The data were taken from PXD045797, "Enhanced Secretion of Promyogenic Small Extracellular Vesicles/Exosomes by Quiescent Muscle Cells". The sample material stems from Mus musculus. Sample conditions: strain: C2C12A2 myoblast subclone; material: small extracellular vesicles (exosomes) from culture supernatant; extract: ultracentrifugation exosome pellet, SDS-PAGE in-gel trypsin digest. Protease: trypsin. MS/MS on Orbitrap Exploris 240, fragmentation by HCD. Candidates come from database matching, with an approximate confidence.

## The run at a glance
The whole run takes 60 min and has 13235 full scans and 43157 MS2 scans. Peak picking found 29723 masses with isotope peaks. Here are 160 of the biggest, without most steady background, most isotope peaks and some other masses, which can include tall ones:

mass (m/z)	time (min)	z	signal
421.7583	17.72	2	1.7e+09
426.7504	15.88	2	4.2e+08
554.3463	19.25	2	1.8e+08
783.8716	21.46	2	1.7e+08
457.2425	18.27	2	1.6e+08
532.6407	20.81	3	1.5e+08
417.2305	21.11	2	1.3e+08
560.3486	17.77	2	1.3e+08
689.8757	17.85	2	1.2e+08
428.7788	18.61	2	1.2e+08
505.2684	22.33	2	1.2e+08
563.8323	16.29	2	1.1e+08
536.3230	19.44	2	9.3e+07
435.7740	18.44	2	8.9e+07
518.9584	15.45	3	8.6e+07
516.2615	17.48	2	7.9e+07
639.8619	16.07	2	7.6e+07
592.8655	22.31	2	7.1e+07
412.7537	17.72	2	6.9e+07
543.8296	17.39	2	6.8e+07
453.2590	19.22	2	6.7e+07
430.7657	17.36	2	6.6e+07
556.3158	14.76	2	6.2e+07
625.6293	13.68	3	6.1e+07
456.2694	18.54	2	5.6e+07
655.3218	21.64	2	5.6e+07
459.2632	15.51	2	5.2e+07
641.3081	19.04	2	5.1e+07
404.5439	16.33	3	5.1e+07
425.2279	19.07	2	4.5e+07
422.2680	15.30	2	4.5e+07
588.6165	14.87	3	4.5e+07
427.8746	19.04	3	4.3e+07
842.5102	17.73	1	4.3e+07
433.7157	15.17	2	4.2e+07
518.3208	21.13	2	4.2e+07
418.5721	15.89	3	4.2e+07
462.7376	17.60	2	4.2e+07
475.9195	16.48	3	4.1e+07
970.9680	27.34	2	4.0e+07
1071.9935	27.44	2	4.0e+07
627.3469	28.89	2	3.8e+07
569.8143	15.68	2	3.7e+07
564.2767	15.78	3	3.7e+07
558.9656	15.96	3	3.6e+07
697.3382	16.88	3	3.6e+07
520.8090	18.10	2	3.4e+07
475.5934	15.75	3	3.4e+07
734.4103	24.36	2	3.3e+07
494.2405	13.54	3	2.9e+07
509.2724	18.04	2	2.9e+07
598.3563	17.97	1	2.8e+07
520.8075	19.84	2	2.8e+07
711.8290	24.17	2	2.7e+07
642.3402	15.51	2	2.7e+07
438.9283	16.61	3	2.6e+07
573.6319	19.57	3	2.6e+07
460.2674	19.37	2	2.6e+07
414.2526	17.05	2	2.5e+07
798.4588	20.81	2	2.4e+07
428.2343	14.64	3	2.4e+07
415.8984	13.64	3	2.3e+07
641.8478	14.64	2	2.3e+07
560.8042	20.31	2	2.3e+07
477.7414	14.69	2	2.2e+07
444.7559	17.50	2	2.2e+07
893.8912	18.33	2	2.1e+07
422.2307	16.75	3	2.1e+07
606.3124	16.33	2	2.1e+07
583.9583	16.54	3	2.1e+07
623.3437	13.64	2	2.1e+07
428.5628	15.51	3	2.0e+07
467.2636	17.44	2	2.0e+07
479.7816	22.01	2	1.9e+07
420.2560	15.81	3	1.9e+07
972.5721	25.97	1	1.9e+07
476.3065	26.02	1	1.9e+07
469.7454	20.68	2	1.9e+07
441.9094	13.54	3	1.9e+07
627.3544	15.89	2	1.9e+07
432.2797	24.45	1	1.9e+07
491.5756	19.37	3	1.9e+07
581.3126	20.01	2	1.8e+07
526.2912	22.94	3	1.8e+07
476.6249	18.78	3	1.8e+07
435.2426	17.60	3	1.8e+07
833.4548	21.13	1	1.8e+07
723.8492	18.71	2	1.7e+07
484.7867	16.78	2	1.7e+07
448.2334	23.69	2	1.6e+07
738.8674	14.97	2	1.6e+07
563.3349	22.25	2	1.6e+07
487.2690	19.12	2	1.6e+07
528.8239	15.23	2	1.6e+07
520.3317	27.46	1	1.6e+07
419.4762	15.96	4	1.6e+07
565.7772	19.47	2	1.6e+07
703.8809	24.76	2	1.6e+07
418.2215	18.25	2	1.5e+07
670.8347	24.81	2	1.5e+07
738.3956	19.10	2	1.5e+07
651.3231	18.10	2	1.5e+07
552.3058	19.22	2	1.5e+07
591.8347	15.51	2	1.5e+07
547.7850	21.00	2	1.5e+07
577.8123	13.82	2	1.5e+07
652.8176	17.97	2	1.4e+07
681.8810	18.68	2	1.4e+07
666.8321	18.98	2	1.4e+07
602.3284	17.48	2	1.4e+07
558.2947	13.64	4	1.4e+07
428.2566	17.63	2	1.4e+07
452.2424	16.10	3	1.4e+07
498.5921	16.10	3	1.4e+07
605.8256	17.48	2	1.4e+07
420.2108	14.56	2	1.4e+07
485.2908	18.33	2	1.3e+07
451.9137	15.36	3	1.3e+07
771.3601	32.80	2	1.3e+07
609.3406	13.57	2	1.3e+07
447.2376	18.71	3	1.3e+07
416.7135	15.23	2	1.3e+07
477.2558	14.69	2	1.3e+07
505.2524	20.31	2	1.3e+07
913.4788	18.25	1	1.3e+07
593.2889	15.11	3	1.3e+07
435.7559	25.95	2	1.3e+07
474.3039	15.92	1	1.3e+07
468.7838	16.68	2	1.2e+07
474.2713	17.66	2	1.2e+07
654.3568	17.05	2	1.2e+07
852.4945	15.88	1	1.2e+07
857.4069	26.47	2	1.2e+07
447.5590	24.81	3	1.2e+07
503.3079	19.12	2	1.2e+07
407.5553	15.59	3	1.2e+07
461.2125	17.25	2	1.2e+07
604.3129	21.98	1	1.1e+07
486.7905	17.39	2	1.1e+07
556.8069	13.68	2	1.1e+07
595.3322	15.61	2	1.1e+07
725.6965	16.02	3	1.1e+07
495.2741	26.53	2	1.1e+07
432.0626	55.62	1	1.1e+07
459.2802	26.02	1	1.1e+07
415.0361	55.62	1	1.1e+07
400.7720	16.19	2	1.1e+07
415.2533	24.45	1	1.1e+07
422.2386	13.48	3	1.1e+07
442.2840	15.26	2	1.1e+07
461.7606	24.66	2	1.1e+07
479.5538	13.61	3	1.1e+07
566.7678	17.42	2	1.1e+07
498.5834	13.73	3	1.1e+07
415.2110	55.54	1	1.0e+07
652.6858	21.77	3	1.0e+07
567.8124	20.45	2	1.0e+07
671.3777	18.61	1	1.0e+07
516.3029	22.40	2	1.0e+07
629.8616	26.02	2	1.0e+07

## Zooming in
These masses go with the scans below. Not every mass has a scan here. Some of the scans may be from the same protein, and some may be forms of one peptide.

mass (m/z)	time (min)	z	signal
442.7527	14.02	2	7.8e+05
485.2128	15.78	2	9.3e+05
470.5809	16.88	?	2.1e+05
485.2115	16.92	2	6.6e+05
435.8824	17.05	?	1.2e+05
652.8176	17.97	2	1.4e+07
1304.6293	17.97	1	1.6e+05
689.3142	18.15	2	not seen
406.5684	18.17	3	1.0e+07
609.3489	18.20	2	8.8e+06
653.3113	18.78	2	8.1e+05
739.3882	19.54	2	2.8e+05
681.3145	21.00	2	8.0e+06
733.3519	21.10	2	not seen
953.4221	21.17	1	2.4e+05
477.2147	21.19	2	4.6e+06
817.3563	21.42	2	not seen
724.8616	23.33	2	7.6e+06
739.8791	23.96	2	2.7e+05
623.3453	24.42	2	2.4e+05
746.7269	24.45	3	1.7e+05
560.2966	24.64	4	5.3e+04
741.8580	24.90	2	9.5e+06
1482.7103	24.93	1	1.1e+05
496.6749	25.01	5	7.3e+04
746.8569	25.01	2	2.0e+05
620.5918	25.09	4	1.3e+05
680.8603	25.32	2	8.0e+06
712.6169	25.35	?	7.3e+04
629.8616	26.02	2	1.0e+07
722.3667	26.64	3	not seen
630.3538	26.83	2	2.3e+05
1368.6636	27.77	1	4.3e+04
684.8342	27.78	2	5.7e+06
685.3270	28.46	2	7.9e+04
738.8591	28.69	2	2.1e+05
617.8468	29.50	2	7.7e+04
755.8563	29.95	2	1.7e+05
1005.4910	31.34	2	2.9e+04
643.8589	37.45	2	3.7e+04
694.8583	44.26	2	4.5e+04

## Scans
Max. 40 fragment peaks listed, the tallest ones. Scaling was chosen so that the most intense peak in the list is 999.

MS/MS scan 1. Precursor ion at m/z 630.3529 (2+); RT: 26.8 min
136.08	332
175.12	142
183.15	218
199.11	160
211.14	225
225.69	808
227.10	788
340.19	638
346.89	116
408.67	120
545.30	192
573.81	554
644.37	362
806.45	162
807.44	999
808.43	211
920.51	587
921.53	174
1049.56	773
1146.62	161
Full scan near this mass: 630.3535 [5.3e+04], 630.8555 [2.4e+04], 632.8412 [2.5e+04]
Assignment: LPEIYVQLQ[Deamidated]R
Assignment confidence: 50%
Runners-up: LPEIYVQ[Deamidated]LQR 45%
The fragments leave the site open.
From: EH domain-containing protein 4 (Ehd4, Q9EQP2)
Marked peaks for the leading candidate: 175.12 (y1), 545.30 (y4), 644.37 (y5), 807.44 (y6), 920.51 (y7), 1049.56 (y8), 1146.62 (y9), 573.81 (y9(2+)), 211.14 (b2), 340.19 (b3), 183.15 (a2), 199.11 (int(PE-CO)), 227.10 (int(PE)), 136.08 (imm Y)

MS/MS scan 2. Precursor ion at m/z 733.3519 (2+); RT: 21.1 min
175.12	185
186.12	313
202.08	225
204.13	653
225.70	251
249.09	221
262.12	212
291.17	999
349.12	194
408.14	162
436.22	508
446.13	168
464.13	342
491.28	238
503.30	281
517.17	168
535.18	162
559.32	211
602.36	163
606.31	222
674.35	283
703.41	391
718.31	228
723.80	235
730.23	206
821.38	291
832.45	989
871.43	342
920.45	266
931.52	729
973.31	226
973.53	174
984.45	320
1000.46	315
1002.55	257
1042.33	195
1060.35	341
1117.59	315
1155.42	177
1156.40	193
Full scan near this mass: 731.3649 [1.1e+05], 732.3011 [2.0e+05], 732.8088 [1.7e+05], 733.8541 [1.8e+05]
Assignment: SGGM[Oxidation]DAVQ[Deamidated]TVTGGLR
Assignment confidence: 99%
From: EH domain-containing protein 4 (Ehd4, Q9EQP2)
Marked peaks: 175.12 (y1), 503.30 (y5), 602.36 (y6), 703.41 (y7), 832.45 (y8), 931.52 (y9), 1002.55 (y10), 1117.59 (y11), 202.08 (b3), 349.12 (b4), 535.18 (b6), 446.13 (b5-H2O), 517.17 (b6-H2O), 1000.46 (b11-CH4SO)

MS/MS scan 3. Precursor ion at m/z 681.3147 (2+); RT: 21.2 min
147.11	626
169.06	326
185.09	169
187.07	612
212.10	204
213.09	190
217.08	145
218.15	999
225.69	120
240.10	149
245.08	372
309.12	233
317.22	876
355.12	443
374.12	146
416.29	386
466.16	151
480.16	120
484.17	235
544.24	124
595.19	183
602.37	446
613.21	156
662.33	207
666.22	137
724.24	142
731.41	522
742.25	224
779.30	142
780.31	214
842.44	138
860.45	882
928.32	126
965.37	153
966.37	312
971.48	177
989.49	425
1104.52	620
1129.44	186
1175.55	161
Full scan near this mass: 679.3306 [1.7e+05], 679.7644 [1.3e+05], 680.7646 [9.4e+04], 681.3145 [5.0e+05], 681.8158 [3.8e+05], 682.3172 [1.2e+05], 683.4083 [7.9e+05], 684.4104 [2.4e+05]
Assignment: EGADEEEWVVAK
Assignment confidence: 99%
From: EH domain-containing protein 4 (Ehd4, Q9EQP2)
Marked peaks: 147.11 (y1), 218.15 (y2), 317.22 (y3), 416.29 (y4), 602.37 (y5), 731.41 (y6), 860.45 (y7), 989.49 (y8), 1104.52 (y9), 1175.55 (y10), 187.07 (b2), 842.44 (y7-H2O), 971.48 (y8-H2O), 169.06 (b2-H2O), 240.10 (b3-H2O), 355.12 (b4-H2O), 484.17 (b5-H2O), 613.21 (b6-H2O), 742.25 (b7-H2O), 217.08 (int(DE-CO)), 245.08 (int(DE)), 374.12 (int(DEE)), 544.24 (int(EEWV))

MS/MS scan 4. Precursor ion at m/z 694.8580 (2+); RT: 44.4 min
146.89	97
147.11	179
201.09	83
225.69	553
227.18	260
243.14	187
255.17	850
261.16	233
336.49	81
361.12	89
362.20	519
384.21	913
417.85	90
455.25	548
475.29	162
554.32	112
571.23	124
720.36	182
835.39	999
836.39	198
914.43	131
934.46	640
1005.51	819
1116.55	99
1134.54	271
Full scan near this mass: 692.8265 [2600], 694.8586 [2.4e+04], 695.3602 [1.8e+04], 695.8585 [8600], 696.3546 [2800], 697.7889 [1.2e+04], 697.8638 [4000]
Assignment: [Formyl]-LIEAVDNMLTNK
Assignment confidence: 90%
From: EH domain-containing protein 4 (Ehd4, Q9EQP2)
Marked peaks: 147.11 (y1), 261.16 (y2), 362.20 (y3), 475.29 (y4), 720.36 (y6), 835.39 (y7), 934.46 (y8), 1005.51 (y9), 1134.54 (y10), 255.17 (b2), 384.21 (b3), 455.25 (b4), 554.32 (b5), 914.43 (b8), 1116.55 (y10-H2O), 227.18 (a2), 201.09 (int(EA)), 243.14 (int(IE)), 361.12 (int(DNM))

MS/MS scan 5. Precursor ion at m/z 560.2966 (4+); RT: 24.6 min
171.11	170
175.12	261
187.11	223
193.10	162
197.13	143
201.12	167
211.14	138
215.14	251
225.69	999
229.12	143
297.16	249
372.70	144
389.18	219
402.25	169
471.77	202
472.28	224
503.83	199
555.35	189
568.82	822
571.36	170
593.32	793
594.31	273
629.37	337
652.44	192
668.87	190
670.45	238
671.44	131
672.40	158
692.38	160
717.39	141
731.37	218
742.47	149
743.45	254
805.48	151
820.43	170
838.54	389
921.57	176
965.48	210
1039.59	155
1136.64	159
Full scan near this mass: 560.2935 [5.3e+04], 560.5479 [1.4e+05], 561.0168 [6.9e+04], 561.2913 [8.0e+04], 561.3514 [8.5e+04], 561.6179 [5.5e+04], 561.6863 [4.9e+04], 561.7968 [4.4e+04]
Assignment: LDGYELPNSLPPHLVPPSHR
Assignment confidence: 90%
From: EH domain-containing protein 4 (Ehd4, Q9EQP2)
Marked peaks: 175.12 (y1), 593.32 (y5), 297.16 (y5(2+)), 692.38 (y6), 805.48 (y7), 471.77 (y8(2+)), 1039.59 (y9), 1136.64 (y10), 568.82 (y10(2+)), 668.87 (y12(2+)), 229.12 (b2), 717.39 (y13-NH3(2+)), 201.12 (a2)

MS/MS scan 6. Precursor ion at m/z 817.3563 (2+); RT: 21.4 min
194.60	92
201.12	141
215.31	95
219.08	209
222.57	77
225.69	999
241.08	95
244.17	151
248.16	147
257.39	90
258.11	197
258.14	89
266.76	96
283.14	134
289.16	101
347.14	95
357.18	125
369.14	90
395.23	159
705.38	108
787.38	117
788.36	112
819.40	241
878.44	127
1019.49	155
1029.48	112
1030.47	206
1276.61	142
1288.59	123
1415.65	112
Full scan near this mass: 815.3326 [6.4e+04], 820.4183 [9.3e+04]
Assignment: AM[Oxidation]QEQLEN[Deamidated]YDFTK
Assignment confidence: 70%
Runners-up: AM[Oxidation]QEQ[Deamidated]LENYDFTK 15%
The fragments leave the site open.
From: EH domain-containing protein 4 (Ehd4, Q9EQP2)
Marked peaks for the leading candidate: 248.16 (y2), 395.23 (y3), 788.36 (y6), 1030.47 (y8), 1415.65 (y11), 219.08 (b2), 347.14 (b3), 283.14 (b3-CH4SO)

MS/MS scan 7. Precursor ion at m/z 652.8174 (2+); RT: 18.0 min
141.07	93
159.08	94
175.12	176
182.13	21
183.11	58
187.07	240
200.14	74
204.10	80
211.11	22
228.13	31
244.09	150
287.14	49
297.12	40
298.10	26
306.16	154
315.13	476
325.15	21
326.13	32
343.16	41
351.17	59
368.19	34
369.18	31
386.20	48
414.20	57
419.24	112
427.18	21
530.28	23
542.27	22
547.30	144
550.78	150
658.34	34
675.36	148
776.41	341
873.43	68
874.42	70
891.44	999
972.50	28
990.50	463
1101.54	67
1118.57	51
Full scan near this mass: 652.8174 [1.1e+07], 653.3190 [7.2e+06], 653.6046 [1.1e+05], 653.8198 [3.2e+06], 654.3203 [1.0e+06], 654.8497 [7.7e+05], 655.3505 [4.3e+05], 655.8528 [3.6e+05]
Assignment: ADQVDTQQLMR
Assignment confidence: 99%
From: EH domain-containing protein 4 (Ehd4, Q9EQP2)
Marked peaks: 175.12 (y1), 306.16 (y2), 419.24 (y3), 547.30 (y4), 675.36 (y5), 776.41 (y6), 891.44 (y7), 990.50 (y8), 1118.57 (y9), 187.07 (b2), 315.13 (b3), 414.20 (b4), 530.28 (y4-NH3), 658.34 (y5-NH3), 873.43 (y7-H2O), 874.42 (y7-NH3), 972.50 (y8-H2O), 1101.54 (y9-NH3), 550.78 (y9-H2O(2+)), 297.12 (b3-H2O), 298.10 (b3-NH3), 159.08 (a2), 287.14 (a3), 386.20 (a4), 200.14 (int(QV-CO)), 228.13 (int(QV)), 244.09 (int(DQ)), 343.16 (int(DQV))

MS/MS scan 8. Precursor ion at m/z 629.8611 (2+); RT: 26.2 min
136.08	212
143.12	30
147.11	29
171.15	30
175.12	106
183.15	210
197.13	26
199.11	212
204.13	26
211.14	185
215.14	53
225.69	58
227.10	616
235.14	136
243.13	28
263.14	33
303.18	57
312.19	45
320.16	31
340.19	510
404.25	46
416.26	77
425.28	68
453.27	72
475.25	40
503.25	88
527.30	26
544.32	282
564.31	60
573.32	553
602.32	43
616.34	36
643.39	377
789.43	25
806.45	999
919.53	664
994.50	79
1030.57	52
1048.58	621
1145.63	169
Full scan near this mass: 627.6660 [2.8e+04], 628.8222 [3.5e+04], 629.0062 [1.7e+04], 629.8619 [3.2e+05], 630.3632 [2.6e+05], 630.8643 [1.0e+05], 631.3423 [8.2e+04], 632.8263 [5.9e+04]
Assignment: LPEIYVQLQR
Assignment confidence: 99%
From: EH domain-containing protein 4 (Ehd4, Q9EQP2)
Marked peaks: 175.12 (y1), 303.18 (y2), 416.26 (y3), 544.32 (y4), 643.39 (y5), 806.45 (y6), 919.53 (y7), 1048.58 (y8), 1145.63 (y9), 573.32 (y9(2+)), 211.14 (b2), 340.19 (b3), 453.27 (b4), 616.34 (b5), 527.30 (y4-NH3), 789.43 (y6-NH3), 1030.57 (y8-H2O), 564.31 (y9-H2O(2+)), 183.15 (a2), 312.19 (a3), 425.28 (a4), 199.11 (int(PE-CO)), 215.14 (int(EI-CO)), 227.10 (int(PE)), 235.14 (int(YV-CO)), 243.13 (int(EI)), 263.14 (int(YV)), 503.25 (int(PEIY)), 602.32 (int(PEIYV)), 136.08 (imm Y)

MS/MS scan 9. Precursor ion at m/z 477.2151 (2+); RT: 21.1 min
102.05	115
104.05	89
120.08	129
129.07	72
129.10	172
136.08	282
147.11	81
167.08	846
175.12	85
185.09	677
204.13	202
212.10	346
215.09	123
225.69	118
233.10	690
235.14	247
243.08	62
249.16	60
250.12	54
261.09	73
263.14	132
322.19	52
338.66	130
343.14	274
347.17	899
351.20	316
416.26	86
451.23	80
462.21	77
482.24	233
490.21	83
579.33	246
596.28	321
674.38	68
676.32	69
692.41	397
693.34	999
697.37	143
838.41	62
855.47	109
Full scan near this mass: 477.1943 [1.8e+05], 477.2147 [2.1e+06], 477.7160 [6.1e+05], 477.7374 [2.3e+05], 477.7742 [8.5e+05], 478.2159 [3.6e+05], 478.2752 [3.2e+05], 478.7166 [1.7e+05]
Assignment: EMPNMFGK
Assignment confidence: 99%
From: EH domain-containing protein 4 (Ehd4, Q9EQP2)
Marked peaks: 147.11 (y1), 204.13 (y2), 351.20 (y3), 482.24 (y4), 596.28 (y5), 693.34 (y6), 347.17 (y6(2+)), 261.09 (b2), 129.10 (y1-H2O), 676.32 (y6-NH3), 338.66 (y6-NH3(2+)), 243.08 (b2-H2O), 102.05 (a1), 233.10 (a2), 212.10 (int(PN)), 343.14 (int(MPN)), 490.21 (int(PNMF)), 104.05 (imm M), 120.08 (imm F)

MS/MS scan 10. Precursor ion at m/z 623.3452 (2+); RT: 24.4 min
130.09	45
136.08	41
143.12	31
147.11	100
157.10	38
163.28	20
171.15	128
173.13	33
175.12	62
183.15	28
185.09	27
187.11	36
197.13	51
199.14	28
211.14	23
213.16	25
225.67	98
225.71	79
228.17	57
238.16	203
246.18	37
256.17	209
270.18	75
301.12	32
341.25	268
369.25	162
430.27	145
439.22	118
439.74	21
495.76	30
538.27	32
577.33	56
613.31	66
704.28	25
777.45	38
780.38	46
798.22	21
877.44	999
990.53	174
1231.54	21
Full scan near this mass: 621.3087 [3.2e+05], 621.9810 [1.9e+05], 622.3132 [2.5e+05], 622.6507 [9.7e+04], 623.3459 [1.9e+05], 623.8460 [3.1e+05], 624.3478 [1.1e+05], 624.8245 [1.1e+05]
Assignment: [Formyl]-KVLPLEEAYR
Assignment confidence: 85%
From: EH domain-containing protein 4 (Ehd4, Q9EQP2)
Marked peaks: 175.12 (y1), 538.27 (y4), 780.38 (y6), 877.44 (y7), 439.22 (y7(2+)), 990.53 (y8), 495.76 (y8(2+)), 157.10 (b1), 256.17 (b2), 369.25 (b3), 238.16 (b2-H2O), 228.17 (a2), 341.25 (a3), 183.15 (int(LP-CO)), 211.14 (int(LP)), 213.16 (int(VL)), 136.08 (imm Y)

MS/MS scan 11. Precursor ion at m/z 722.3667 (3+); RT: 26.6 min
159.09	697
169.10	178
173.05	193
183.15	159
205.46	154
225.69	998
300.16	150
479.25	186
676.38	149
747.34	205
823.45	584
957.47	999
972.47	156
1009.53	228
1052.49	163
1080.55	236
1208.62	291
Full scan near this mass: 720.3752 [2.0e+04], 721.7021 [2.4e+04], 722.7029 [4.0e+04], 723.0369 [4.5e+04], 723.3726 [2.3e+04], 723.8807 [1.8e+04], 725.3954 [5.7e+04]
Assignment: RVYIGSFWAQPLQNTDNR
Assignment confidence: 90%
From: EH domain-containing protein 4 (Ehd4, Q9EQP2)
Marked peaks: 747.34 (y6), 957.47 (y8), 479.25 (y8(2+)), 676.38 (b6), 823.45 (b7), 1009.53 (b8), 1080.55 (b9), 1208.62 (b10), 159.09 (imm W)

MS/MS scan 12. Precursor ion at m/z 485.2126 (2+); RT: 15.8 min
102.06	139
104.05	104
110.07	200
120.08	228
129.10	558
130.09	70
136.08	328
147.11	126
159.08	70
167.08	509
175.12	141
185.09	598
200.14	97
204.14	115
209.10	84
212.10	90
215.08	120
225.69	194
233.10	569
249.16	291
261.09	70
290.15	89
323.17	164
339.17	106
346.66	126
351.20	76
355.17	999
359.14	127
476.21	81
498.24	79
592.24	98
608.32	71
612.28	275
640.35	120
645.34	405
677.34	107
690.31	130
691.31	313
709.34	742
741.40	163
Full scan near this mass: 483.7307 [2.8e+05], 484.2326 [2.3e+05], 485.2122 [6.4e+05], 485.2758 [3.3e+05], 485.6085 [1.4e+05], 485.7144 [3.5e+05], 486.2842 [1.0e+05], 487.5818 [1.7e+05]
Relative to scan 9, this peptide measures about 16.00 Da heavier. Shared peaks include that scan's b2, y1, y2 and y3. Shifted by that mass, divided by the ion's charge: that scan's y4 to 498.24, y5 to 612.28, y6 to 709.34, y6(2+) to 355.17.
Assignment: EMPNM[Oxidation]FGK
Assignment confidence: 99%
From: EH domain-containing protein 4 (Ehd4, Q9EQP2)
Marked peaks: 147.11 (y1), 204.14 (y2), 351.20 (y3), 498.24 (y4), 612.28 (y5), 709.34 (y6), 355.17 (y6(2+)), 261.09 (b2), 129.10 (y1-H2O), 130.09 (y1-NH3), 645.34 (y6-CH4SO), 323.17 (y6-CH4SO(2+)), 346.66 (y6-NH3(2+)), 102.06 (a1), 233.10 (a2), 476.21 (p-H2O(2+)), 212.10 (int(PN)), 359.14 (int(PNM[Oxidation])), 104.05 (imm M), 120.08 (imm F)

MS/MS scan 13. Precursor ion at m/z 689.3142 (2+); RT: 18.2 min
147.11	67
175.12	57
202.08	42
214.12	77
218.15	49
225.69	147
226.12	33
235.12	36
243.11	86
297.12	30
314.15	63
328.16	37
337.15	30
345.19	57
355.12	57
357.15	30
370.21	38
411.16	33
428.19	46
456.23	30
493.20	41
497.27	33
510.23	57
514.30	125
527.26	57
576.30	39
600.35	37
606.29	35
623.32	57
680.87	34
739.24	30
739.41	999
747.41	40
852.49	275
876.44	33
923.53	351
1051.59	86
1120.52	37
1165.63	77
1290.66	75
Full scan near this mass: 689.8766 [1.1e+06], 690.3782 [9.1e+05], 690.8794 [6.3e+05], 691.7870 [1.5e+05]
Assignment: EGADEEEW[Oxidation]VVAK
Assignment confidence: 35%
From: EH domain-containing protein 4 (Ehd4, Q9EQP2), if the peptide is right
Marked peaks: 147.11 (y1), 218.15 (y2), 747.41 (y6), 876.44 (y7), 1120.52 (y9), 355.12 (b4-H2O)

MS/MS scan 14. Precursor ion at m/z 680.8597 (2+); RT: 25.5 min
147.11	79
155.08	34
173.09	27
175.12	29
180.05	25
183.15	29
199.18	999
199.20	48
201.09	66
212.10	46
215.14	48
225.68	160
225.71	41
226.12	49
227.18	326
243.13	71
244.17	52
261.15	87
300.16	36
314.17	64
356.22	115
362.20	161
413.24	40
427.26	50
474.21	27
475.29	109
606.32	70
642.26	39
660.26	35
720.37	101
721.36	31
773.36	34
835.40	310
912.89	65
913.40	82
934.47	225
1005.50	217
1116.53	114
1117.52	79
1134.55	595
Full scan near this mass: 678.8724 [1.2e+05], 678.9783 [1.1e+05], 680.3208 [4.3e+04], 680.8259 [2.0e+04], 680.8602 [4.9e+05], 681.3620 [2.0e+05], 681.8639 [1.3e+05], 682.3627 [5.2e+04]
Compared with scan 4, the neutral mass is about 28.00 Da lighter. The peaks in common include scan 4's y2, y3, y4, y6, y7, y8, y9 and y10. Moved by the same mass: scan 4's b2 to 227.18, b3 to 356.22, b4 to 427.26.
Assignment: LIEAVDNMLTNK
Assignment confidence: 99%
From: EH domain-containing protein 4 (Ehd4, Q9EQP2)
Marked peaks: 147.11 (y1), 261.15 (y2), 362.20 (y3), 475.29 (y4), 606.32 (y5), 720.37 (y6), 835.40 (y7), 934.47 (y8), 1005.50 (y9), 1134.55 (y10), 227.18 (b2), 356.22 (b3), 427.26 (b4), 1116.53 (y10-H2O), 1117.52 (y10-NH3), 199.18 (a2), 173.09 (int(EA-CO)), 201.09 (int(EA)), 215.14 (int(LT)), 243.13 (int(IE)), 300.16 (int(EAV)), 314.17 (int(IEA))

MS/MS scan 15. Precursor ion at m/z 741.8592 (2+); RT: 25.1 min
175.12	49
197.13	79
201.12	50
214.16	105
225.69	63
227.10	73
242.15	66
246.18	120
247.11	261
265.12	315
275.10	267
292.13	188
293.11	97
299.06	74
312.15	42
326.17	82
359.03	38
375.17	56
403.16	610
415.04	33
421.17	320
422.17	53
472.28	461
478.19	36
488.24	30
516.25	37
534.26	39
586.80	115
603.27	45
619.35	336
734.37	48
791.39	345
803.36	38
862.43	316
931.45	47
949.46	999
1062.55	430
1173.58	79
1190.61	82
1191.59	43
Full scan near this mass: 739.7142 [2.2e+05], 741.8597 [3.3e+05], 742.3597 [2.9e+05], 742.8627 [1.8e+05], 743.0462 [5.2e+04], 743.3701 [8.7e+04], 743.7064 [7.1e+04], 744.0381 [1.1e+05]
Assignment: EYQISAGDFPEVK
Assignment confidence: 99%
From: EH domain-containing protein 4 (Ehd4, Q9EQP2)
Marked peaks: 246.18 (y2), 472.28 (y4), 619.35 (y5), 734.37 (y6), 791.39 (y7), 862.43 (y8), 949.46 (y9), 1062.55 (y10), 1190.61 (y11), 293.11 (b2), 421.17 (b3), 534.26 (b4), 931.45 (y9-H2O), 1173.58 (y11-NH3), 586.80 (y11-H2O(2+)), 275.10 (b2-H2O), 403.16 (b3-H2O), 516.25 (b4-H2O), 603.27 (b5-H2O), 265.12 (a2), 201.12 (int(IS)), 214.16 (int(QI-CO)), 227.10 (int(PE)), 242.15 (int(QI)), 292.13 (int(YQ)), 326.17 (int(PEV))

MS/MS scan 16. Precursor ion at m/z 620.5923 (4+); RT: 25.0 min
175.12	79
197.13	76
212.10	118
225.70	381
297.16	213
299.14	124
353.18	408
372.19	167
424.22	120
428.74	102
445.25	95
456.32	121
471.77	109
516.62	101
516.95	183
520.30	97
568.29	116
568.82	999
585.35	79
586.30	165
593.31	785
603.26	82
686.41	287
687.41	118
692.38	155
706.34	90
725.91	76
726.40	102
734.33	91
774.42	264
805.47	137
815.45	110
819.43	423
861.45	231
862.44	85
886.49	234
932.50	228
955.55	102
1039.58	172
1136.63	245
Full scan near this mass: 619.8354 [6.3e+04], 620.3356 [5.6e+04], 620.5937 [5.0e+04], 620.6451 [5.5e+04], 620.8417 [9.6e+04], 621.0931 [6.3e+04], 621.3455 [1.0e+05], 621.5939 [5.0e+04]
Compared with scan 5, the neutral mass is about 241.18 Da heavier. Recurring here: scan 5's y5, y5(2+), y6, y7, y8(2+), y9, y10 and y10(2+).
Assignment: IKLDGYELPNSLPPHLVPPSHR
Assignment confidence: 90%
From: EH domain-containing protein 4 (Ehd4, Q9EQP2)
Marked peaks: 175.12 (y1), 593.31 (y5), 297.16 (y5(2+)), 692.38 (y6), 805.47 (y7), 471.77 (y8(2+)), 1039.58 (y9), 520.30 (y9(2+)), 1136.63 (y10), 568.82 (y10(2+)), 774.42 (y14(2+)), 516.62 (y14(3+)), 819.43 (b7), 932.50 (b8), 886.49 (y16-H2O(2+)), 197.13 (int(VP)), 212.10 (int(PN)), 299.14 (int(PNS)), 445.25 (int(LPPH)), 516.95 (y14(3+) iso1)

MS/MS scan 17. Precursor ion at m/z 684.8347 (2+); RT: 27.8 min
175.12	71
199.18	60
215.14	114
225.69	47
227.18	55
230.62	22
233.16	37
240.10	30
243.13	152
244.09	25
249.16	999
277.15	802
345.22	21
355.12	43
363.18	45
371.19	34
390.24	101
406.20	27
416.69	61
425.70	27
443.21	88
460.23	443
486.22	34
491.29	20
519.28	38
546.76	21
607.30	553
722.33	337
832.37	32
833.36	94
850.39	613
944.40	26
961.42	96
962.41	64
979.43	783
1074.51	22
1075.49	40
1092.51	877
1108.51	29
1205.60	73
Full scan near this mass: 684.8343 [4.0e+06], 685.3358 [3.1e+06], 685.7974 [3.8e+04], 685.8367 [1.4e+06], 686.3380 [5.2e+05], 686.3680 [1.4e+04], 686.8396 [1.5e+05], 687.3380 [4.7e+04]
Assignment: YLLEQDFPGMR
Assignment confidence: 99%
From: EH domain-containing protein 4 (Ehd4, Q9EQP2) (or a close relative)
Marked peaks: 175.12 (y1), 363.18 (y3), 460.23 (y4), 607.30 (y5), 722.33 (y6), 850.39 (y7), 425.70 (y7(2+)), 979.43 (y8), 1092.51 (y9), 546.76 (y9(2+)), 1205.60 (y10), 277.15 (b2), 390.24 (b3), 519.28 (b4), 443.21 (y4-NH3), 832.37 (y7-H2O), 833.36 (y7-NH3), 416.69 (y7-H2O(2+)), 961.42 (y8-H2O), 962.41 (y8-NH3), 1074.51 (y9-H2O), 1075.49 (y9-NH3), 249.16 (a2), 491.29 (a4), 199.18 (int(LL-CO)), 215.14 (int(LE-CO)), 227.18 (int(LL)), 243.13 (int(LE)), 244.09 (int(QD)), 371.19 (int(LEQ)), 486.22 (int(LEQD))

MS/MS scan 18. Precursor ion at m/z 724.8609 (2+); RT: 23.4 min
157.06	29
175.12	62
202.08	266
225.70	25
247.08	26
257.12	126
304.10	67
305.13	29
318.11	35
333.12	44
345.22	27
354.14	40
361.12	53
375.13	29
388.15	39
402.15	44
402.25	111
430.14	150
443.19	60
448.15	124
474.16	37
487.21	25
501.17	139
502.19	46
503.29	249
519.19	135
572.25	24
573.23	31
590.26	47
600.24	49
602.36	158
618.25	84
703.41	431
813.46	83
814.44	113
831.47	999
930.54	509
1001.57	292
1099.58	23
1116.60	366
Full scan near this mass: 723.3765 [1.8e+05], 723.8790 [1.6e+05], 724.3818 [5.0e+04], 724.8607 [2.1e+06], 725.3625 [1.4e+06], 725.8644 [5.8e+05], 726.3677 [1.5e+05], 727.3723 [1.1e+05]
Compared with scan 2, the neutral mass is about 16.98 Da lighter. Shared peaks include scan 2's b3, y1, y5, y6 and y7.
Assignment: SGGMDAVQTVTGGLR
Assignment confidence: 99%
From: EH domain-containing protein 4 (Ehd4, Q9EQP2)
Marked peaks: 175.12 (y1), 345.22 (y3), 402.25 (y4), 503.29 (y5), 602.36 (y6), 703.41 (y7), 831.47 (y8), 930.54 (y9), 1001.57 (y10), 1116.60 (y11), 202.08 (b3), 333.12 (b4), 448.15 (b5), 519.19 (b6), 618.25 (b7), 813.46 (y8-H2O), 814.44 (y8-NH3), 1099.58 (y11-NH3), 430.14 (b5-H2O), 501.17 (b6-H2O), 600.24 (b7-H2O), 305.13 (a4), 590.26 (a7), 247.08 (int(MD)), 304.10 (int(GMD)), 318.11 (int(MDA)), 361.12 (int(GGMD)), 375.13 (int(GMDA))

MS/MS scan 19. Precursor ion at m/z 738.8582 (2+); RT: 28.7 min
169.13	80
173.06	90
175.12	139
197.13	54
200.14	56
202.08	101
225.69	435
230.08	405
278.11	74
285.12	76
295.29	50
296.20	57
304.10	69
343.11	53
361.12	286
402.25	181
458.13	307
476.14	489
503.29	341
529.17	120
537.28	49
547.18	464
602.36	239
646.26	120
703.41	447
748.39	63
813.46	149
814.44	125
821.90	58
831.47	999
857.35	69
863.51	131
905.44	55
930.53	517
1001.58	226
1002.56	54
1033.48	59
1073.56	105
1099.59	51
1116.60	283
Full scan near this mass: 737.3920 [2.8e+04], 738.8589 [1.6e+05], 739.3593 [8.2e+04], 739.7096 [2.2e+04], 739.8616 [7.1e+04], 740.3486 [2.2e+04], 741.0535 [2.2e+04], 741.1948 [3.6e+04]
Against scan 18, this peptide measures about 27.99 Da heavier. Recurring here: scan 18's y4, y5, y6, y7, y8, y9, y10 and y11. Shifted by that mass: that scan's b3 to 230.08, b4 to 361.12, b5 to 476.14, b6 to 547.18, b7 to 646.26.
Assignment: [Formyl]-SGGMDAVQTVTGGLR
Assignment confidence: 90%
From: EH domain-containing protein 4 (Ehd4, Q9EQP2)
Marked peaks: 175.12 (y1), 402.25 (y4), 503.29 (y5), 602.36 (y6), 703.41 (y7), 831.47 (y8), 930.53 (y9), 1001.58 (y10), 1116.60 (y11), 173.06 (b2), 230.08 (b3), 361.12 (b4), 476.14 (b5), 547.18 (b6), 646.26 (b7), 813.46 (y8-H2O), 814.44 (y8-NH3), 1099.59 (y11-NH3), 343.11 (b4-H2O), 458.13 (b5-H2O), 529.17 (b6-H2O), 857.35 (b9-H2O), 202.08 (a3), 304.10 (int(GMD))

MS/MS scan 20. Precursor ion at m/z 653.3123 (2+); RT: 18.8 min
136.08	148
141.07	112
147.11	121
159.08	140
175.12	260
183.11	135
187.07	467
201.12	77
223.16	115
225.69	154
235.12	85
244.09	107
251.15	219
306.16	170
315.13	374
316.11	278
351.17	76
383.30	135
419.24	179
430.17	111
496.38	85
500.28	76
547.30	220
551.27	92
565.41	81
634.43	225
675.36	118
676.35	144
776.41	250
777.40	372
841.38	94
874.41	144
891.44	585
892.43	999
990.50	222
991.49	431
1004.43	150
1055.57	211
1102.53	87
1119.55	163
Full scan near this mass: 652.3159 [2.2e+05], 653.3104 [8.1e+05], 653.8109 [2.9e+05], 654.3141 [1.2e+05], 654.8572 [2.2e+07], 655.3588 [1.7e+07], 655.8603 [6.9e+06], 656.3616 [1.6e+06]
Compared with scan 7, the neutral mass is about 0.99 Da heavier. The peaks in common include that scan's b2, b3, y1, y2, y3 and y4. Shifted by that mass: that scan's y5 to 676.35, y6 to 777.40, y7 to 892.43, y8 to 991.49, y9 to 1119.55.
Assignment: ADQVDTQ[Deamidated]QLMR
Assignment confidence: 95%
From: EH domain-containing protein 4 (Ehd4, Q9EQP2)
Marked peaks: 175.12 (y1), 306.16 (y2), 419.24 (y3), 547.30 (y4), 676.35 (y5), 777.40 (y6), 892.43 (y7), 991.49 (y8), 1119.55 (y9), 187.07 (b2), 315.13 (b3), 874.41 (y7-H2O), 1102.53 (y9-NH3), 551.27 (y9-H2O(2+)), 159.08 (a2), 244.09 (int(DQ))

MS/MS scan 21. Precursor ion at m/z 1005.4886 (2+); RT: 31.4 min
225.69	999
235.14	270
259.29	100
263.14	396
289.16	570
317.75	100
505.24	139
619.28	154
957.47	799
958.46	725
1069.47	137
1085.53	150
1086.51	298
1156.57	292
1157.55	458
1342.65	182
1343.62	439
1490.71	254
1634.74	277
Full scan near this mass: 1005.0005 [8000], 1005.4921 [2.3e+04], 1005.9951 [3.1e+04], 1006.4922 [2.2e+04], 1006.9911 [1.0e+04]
Assignment: VYIGSFWAQ[Deamidated]PLQNTDNR
Assignment confidence: 55%
Runners-up: VYIGSFWAQPLQ[Deamidated]NTDNR 30%; VYIGSFWAQPLQN[Deamidated]TDNR 10%
The fragments leave the site open.
From: EH domain-containing protein 4 (Ehd4, Q9EQP2)
Marked peaks for the leading candidate: 289.16 (y2), 505.24 (y4), 619.28 (y5), 957.47 (y8), 1086.51 (y9), 1157.55 (y10), 1343.62 (y11), 1490.71 (y12), 1634.74 (y14), 263.14 (b2), 235.14 (a2)

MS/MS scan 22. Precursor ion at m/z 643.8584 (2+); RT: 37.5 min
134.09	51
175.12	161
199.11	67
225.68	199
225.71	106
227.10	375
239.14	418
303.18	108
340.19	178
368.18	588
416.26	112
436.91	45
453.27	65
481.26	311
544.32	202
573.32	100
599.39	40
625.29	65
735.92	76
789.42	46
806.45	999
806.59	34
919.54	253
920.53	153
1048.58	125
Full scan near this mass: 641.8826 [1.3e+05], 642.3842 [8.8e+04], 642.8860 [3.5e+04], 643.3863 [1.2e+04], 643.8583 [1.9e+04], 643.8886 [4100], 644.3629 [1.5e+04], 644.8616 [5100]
Against scan 8, this peptide measures about 27.99 Da heavier. Shared peaks include that scan's y1, y2, y3, y4, y6, y7, y8 and y9(2+). Shifted by that mass: scan 8's b2 to 239.14, b3 to 368.18, b4 to 481.26.
Assignment: [Formyl]-LPEIYVQLQR
Assignment confidence: 90%
From: EH domain-containing protein 4 (Ehd4, Q9EQP2)
Marked peaks: 175.12 (y1), 303.18 (y2), 416.26 (y3), 544.32 (y4), 806.45 (y6), 919.54 (y7), 1048.58 (y8), 573.32 (y9(2+)), 239.14 (b2), 368.18 (b3), 481.26 (b4), 789.42 (y6-NH3), 340.19 (a3), 453.27 (a4), 199.11 (int(PE-CO)), 227.10 (int(PE))

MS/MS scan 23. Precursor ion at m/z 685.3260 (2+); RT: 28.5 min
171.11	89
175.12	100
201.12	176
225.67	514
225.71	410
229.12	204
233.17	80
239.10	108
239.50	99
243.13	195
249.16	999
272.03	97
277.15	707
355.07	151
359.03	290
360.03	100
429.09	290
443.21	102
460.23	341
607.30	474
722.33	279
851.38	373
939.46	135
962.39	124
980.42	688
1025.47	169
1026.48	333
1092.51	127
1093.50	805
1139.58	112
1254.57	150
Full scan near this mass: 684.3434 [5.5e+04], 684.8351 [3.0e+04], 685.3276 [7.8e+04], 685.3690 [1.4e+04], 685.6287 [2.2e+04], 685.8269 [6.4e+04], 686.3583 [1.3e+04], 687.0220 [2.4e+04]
Relative to scan 17, the neutral mass is about 0.98 Da heavier. The peaks in common include that scan's b2, y1, y4, y5 and y6. Shifted by that mass: that scan's y7 to 851.38, y8 to 980.42, y9 to 1093.50.
Assignment: YLLEQ[Deamidated]DFPGMR
Assignment confidence: 99%
From: EH domain-containing protein 4 (Ehd4, Q9EQP2) (or a close relative)
Marked peaks: 175.12 (y1), 460.23 (y4), 607.30 (y5), 722.33 (y6), 851.38 (y7), 980.42 (y8), 1093.50 (y9), 277.15 (b2), 443.21 (y4-NH3), 962.39 (y8-H2O), 249.16 (a2), 243.13 (int(LE))

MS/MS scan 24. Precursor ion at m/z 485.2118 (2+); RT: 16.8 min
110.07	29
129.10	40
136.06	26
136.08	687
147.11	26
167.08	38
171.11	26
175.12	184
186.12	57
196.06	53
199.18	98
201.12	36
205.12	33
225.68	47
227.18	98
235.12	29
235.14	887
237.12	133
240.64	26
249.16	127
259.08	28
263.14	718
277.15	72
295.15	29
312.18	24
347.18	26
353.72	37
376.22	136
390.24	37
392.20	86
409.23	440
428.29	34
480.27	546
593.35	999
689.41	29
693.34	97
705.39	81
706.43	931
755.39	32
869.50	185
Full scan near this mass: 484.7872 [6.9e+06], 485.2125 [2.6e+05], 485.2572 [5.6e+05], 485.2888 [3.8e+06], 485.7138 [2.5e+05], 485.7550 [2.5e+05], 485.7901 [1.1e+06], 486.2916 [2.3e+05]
Relative to scan 9, this peptide measures about 15.99 Da heavier. Shared peaks include scan 9's y1, y6 and y6(2+).
Assignment: EM[Oxidation]PNMFGK
Assignment confidence: 90%
From: EH domain-containing protein 4 (Ehd4, Q9EQP2)
Marked peaks: 147.11 (y1), 693.34 (y6), 347.18 (y6(2+)), 129.10 (y1-H2O), 186.12 (y2-H2O), 259.08 (b2-H2O)

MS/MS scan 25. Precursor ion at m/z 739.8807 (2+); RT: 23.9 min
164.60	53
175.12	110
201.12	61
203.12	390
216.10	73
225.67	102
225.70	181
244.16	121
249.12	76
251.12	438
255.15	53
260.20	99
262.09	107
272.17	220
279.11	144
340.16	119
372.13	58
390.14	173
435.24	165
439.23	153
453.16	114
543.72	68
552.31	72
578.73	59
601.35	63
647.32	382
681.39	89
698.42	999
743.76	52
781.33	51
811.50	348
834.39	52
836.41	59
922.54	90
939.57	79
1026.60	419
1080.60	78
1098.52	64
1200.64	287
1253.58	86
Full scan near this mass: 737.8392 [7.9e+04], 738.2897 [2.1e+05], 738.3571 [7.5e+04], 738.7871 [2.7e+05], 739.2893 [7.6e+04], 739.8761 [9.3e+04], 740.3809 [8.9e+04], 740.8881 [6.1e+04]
Assignment: FMC[Propionamide]SQLPNQVLK
Assignment confidence: 99%
From: EH domain-containing protein 4 (Ehd4, Q9EQP2)
Marked peaks: 260.20 (y2), 698.42 (y6), 811.50 (y7), 939.57 (y8), 1026.60 (y9), 1200.64 (y10), 279.11 (b2), 453.16 (b3), 781.33 (b6), 681.39 (y6-NH3), 922.54 (y8-NH3), 251.12 (a2), 216.10 (int(SQ)), 262.09 (int(C[Propionamide]S)), 340.16 (int(PNQ)), 372.13 (int(C[Propionamide]SQ-H2O)), 390.14 (int(C[Propionamide]SQ)), 439.23 (int(PNQV)), 552.31 (int(PNQVL))

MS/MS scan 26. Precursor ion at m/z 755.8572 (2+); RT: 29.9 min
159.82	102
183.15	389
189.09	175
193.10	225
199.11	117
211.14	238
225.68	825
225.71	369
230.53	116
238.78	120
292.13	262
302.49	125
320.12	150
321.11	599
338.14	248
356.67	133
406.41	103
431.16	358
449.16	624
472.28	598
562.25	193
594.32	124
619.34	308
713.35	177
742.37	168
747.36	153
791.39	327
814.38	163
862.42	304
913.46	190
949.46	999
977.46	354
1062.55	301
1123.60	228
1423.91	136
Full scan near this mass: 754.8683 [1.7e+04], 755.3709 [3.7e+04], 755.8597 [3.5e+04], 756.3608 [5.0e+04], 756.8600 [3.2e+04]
Against scan 15, the neutral mass is about 28.00 Da heavier. Shared peaks include that scan's y4, y5, y7, y8, y9 and y10. Shifted by that mass: scan 15's b2 to 321.11, b3 to 449.16, b4 to 562.25.
Assignment: [Formyl]-EYQISAGDFPEVK
Assignment confidence: 90%
From: EH domain-containing protein 4 (Ehd4, Q9EQP2)
Marked peaks: 472.28 (y4), 619.34 (y5), 791.39 (y7), 862.42 (y8), 949.46 (y9), 1062.55 (y10), 321.11 (b2), 449.16 (b3), 562.25 (b4), 431.16 (b3-H2O), 292.13 (int(YQ)), 320.12 (int(GDF))

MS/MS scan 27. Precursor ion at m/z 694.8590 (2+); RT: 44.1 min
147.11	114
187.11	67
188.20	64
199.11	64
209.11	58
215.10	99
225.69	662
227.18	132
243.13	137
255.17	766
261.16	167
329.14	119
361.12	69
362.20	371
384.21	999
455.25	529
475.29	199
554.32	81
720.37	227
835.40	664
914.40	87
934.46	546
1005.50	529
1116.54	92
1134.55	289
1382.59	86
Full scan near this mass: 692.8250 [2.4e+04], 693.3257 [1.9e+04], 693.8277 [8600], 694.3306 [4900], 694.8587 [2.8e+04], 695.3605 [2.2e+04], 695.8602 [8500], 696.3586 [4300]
Same precursor as scan 4 and at about the same time. The peaks in common include scan 4's y2, y3, y4, y6, y7, y8, y9 and y10.
Assignment: [Formyl]-LIEAVDNMLTNK
Assignment confidence: 90%
From: EH domain-containing protein 4 (Ehd4, Q9EQP2)
Marked peaks: 147.11 (y1), 261.16 (y2), 362.20 (y3), 475.29 (y4), 720.37 (y6), 835.40 (y7), 934.46 (y8), 1005.50 (y9), 1134.55 (y10), 255.17 (b2), 384.21 (b3), 455.25 (b4), 554.32 (b5), 1116.54 (y10-H2O), 227.18 (a2), 187.11 (int(VD-CO)), 215.10 (int(VD)), 243.13 (int(IE)), 329.14 (int(VDN)), 361.12 (int(DNM))

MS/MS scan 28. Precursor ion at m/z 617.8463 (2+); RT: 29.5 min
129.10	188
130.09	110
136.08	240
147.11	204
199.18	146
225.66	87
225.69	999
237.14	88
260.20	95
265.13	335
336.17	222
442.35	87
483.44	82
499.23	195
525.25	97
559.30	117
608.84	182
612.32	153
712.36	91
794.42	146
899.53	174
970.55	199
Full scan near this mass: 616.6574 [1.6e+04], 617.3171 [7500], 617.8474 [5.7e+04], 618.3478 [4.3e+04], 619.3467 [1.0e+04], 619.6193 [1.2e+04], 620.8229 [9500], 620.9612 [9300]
Assignment: [Formyl]-VHAYIISYLK
Assignment confidence: 90%
From: EH domain-containing protein 4 (Ehd4, Q9EQP2) (or a close relative)
Marked peaks: 147.11 (y1), 260.20 (y2), 899.53 (y7), 970.55 (y8), 265.13 (b2), 336.17 (b3), 499.23 (b4), 612.32 (b5), 129.10 (y1-H2O), 130.09 (y1-NH3), 794.42 (b7-H2O), 237.14 (a2), 608.84 (p-H2O(2+)), 136.08 (imm Y)

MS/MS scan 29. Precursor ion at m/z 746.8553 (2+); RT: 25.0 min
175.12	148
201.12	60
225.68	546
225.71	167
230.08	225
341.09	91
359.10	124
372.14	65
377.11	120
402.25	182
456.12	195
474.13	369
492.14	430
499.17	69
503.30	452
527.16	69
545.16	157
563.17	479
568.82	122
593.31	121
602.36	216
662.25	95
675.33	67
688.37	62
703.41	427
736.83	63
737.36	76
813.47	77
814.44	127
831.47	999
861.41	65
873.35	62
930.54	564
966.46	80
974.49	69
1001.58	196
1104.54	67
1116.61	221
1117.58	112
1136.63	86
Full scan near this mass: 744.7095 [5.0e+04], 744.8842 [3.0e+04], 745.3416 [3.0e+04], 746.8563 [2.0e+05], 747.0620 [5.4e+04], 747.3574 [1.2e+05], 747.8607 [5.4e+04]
Compared with scan 19, this peptide measures about 15.99 Da heavier. Recurring here: that scan's y4, y5, y6, y7, y8, y9, y10 and y11. Moved by the same mass: that scan's b4 to 377.11, b5 to 492.14, b6 to 563.17, b7 to 662.25.
Assignment: [Formyl]-SGGM[Oxidation]DAVQTVTGGLR
Assignment confidence: 85%
From: EH domain-containing protein 4 (Ehd4, Q9EQP2)
Marked peaks: 175.12 (y1), 402.25 (y4), 503.30 (y5), 602.36 (y6), 703.41 (y7), 831.47 (y8), 930.54 (y9), 1001.58 (y10), 1116.61 (y11), 230.08 (b3), 377.11 (b4), 492.14 (b5), 563.17 (b6), 662.25 (b7), 813.47 (y8-H2O), 814.44 (y8-NH3), 359.10 (b4-H2O), 474.13 (b5-H2O), 545.16 (b6-H2O), 873.35 (b9-H2O), 201.12 (int(TV))

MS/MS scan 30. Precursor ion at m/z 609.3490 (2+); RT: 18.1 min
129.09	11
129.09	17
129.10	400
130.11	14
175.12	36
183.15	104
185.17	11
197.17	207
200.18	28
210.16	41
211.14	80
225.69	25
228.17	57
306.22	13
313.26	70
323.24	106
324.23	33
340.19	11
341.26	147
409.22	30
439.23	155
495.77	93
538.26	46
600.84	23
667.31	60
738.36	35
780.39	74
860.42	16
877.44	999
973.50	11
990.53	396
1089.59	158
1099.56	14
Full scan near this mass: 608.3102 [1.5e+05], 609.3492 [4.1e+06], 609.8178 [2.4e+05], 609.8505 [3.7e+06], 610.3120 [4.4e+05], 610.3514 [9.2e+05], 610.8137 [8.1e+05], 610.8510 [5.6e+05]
Against scan 10, the neutral mass is about 27.99 Da lighter. Recurring here: that scan's y1, y4, y6, y7, y7(2+), y8 and y8(2+). Moved by the same mass: scan 10's b2 to 228.17, b3 to 341.26.
Assignment: KVLPLEEAYR
Assignment confidence: 99%
From: EH domain-containing protein 4 (Ehd4, Q9EQP2)
Marked peaks: 175.12 (y1), 409.22 (y3), 538.26 (y4), 667.31 (y5), 780.39 (y6), 877.44 (y7), 439.23 (y7(2+)), 990.53 (y8), 495.77 (y8(2+)), 1089.59 (y9), 228.17 (b2), 341.26 (b3), 860.42 (y7-NH3), 973.50 (y8-NH3), 210.16 (b2-H2O), 211.14 (b2-NH3), 323.24 (b3-H2O), 324.23 (b3-NH3), 200.18 (a2), 313.26 (a3), 600.84 (p-NH3(2+))

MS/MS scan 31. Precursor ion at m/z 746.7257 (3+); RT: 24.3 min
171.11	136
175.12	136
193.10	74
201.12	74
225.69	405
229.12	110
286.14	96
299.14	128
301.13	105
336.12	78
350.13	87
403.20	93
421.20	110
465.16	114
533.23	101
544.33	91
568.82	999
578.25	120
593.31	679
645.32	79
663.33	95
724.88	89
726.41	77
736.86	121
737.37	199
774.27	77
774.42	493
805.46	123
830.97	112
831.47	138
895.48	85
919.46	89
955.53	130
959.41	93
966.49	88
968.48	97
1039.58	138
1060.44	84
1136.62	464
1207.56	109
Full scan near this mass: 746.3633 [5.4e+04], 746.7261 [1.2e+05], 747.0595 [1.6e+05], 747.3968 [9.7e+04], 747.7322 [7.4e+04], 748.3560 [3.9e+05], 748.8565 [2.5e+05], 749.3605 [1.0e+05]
The same neutral mass as scan 5, at another charge and at about the same time. The peaks in common include scan 5's b2, y1, y5, y7, y9, y10 and y10(2+).
Assignment: LDGYELPNSLPPHLVPPSHR
Assignment confidence: 99%
From: EH domain-containing protein 4 (Ehd4, Q9EQP2)
Marked peaks: 175.12 (y1), 593.31 (y5), 805.46 (y7), 1039.58 (y9), 1136.62 (y10), 568.82 (y10(2+)), 774.42 (y14(2+)), 830.97 (y15(2+)), 895.48 (y16(2+)), 229.12 (b2), 286.14 (b3), 578.25 (b5), 201.12 (a2), 299.14 (int(PNS)), 336.12 (int(DGY)), 350.13 (int(GYE)), 465.16 (int(DGYE)), 831.47 (y15(2+) iso1)

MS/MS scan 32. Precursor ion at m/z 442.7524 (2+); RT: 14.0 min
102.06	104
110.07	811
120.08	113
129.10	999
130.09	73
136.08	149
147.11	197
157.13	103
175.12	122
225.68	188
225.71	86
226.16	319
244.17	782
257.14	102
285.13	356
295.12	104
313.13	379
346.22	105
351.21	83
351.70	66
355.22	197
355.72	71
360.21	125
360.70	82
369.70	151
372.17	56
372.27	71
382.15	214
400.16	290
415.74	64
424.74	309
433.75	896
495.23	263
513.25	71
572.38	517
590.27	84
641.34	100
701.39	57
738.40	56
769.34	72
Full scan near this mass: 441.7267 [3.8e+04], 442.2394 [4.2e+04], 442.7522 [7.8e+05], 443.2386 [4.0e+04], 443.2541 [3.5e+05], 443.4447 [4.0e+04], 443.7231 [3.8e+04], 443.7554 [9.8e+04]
Assignment: [Formyl]-FHSLKPK
Assignment confidence: 80%
From: EH domain-containing protein 4 (Ehd4, Q9EQP2) (or a close relative), if the peptide is right
Marked peaks: 147.11 (y1), 244.17 (y2), 372.27 (y3), 572.38 (y5), 355.22 (y6(2+)), 313.13 (b2), 400.16 (b3), 513.25 (b4), 641.34 (b5), 738.40 (b6), 369.70 (b6(2+)), 129.10 (y1-H2O), 130.09 (y1-NH3), 226.16 (y2-H2O), 346.22 (y6-H2O(2+)), 295.12 (b2-H2O), 382.15 (b3-H2O), 495.23 (b4-H2O), 285.13 (a2), 372.17 (a3), 433.75 (p-H2O(2+)), 110.07 (imm H), 120.08 (imm F)

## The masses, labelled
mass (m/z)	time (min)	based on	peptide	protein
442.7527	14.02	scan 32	[Formyl]-FHSLKPK (uncertain)	Ehd4 (or a close relative), if the peptide is right
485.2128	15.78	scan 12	EMPNM[Oxidation]FGK	Ehd4
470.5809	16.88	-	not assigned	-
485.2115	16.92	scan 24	EM[Oxidation]PNMFGK	Ehd4
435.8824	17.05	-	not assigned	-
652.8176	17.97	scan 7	ADQVDTQQLMR	Ehd4
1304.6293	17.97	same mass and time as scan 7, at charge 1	ADQVDTQQLMR	Ehd4
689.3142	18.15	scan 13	EGADEEEW[Oxidation]VVAK (only a guess)	Ehd4, if the peptide is right
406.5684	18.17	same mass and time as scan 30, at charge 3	KVLPLEEAYR	Ehd4
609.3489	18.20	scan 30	KVLPLEEAYR	Ehd4
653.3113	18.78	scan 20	ADQVDTQ[Deamidated]QLMR	Ehd4
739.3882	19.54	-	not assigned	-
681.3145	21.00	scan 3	EGADEEEWVVAK	Ehd4
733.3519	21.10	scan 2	SGGM[Oxidation]DAVQ[Deamidated]TVTGGLR	Ehd4
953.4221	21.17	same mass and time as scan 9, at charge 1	EMPNMFGK	Ehd4
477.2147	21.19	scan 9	EMPNMFGK	Ehd4
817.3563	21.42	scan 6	AM[Oxidation]QEQLEN[Deamidated]YDFTK (site uncertain)	Ehd4
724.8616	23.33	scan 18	SGGMDAVQTVTGGLR	Ehd4
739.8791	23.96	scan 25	FMC[Propionamide]SQLPNQVLK	Ehd4
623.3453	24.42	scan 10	[Formyl]-KVLPLEEAYR	Ehd4
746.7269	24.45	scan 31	LDGYELPNSLPPHLVPPSHR	Ehd4
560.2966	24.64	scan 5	LDGYELPNSLPPHLVPPSHR	Ehd4
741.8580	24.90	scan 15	EYQISAGDFPEVK	Ehd4
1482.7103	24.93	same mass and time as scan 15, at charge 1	EYQISAGDFPEVK	Ehd4
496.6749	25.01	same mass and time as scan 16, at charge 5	IKLDGYELPNSLPPHLVPPSHR	Ehd4
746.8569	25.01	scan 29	[Formyl]-SGGM[Oxidation]DAVQTVTGGLR	Ehd4
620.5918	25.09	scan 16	IKLDGYELPNSLPPHLVPPSHR	Ehd4
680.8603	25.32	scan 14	LIEAVDNMLTNK	Ehd4
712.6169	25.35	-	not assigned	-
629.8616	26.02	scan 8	LPEIYVQLQR	Ehd4
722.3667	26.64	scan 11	RVYIGSFWAQPLQNTDNR	Ehd4
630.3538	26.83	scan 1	LPEIYVQLQ[Deamidated]R (site uncertain)	Ehd4
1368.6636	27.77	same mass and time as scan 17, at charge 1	YLLEQDFPGMR	Ehd4 (or a close relative)
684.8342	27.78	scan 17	YLLEQDFPGMR	Ehd4 (or a close relative)
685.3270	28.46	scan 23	YLLEQ[Deamidated]DFPGMR	Ehd4 (or a close relative)
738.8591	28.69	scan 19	[Formyl]-SGGMDAVQTVTGGLR	Ehd4
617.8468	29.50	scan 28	[Formyl]-VHAYIISYLK	Ehd4 (or a close relative)
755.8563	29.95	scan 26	[Formyl]-EYQISAGDFPEVK	Ehd4
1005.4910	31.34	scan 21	VYIGSFWAQ[Deamidated]PLQNTDNR (site uncertain)	Ehd4
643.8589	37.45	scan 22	[Formyl]-LPEIYVQLQR	Ehd4
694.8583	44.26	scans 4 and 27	[Formyl]-LIEAVDNMLTNK	Ehd4

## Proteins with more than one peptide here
- Scans 1, 2, 3, 4, 5, 6, 7, 8, 9, 10, 11, 12, 14, 15, 16, 17, 18, 19, 20, 21, 22, 23, 24, 25, 26, 27, 28, 29, 30 and 31: 16 peptides of EH domain-containing protein 4 (Ehd4, Q9EQP2). These scans cover residues 15-29, 35-44, 80-90, 139-150, 224-234, 254-271, 309-318, 320-327, 338-373, 381-392, 435-446 and 513-534 of its 541 residues. 2 of the peptides could also come from a close relative. Scans 13 and 32 may belong here too.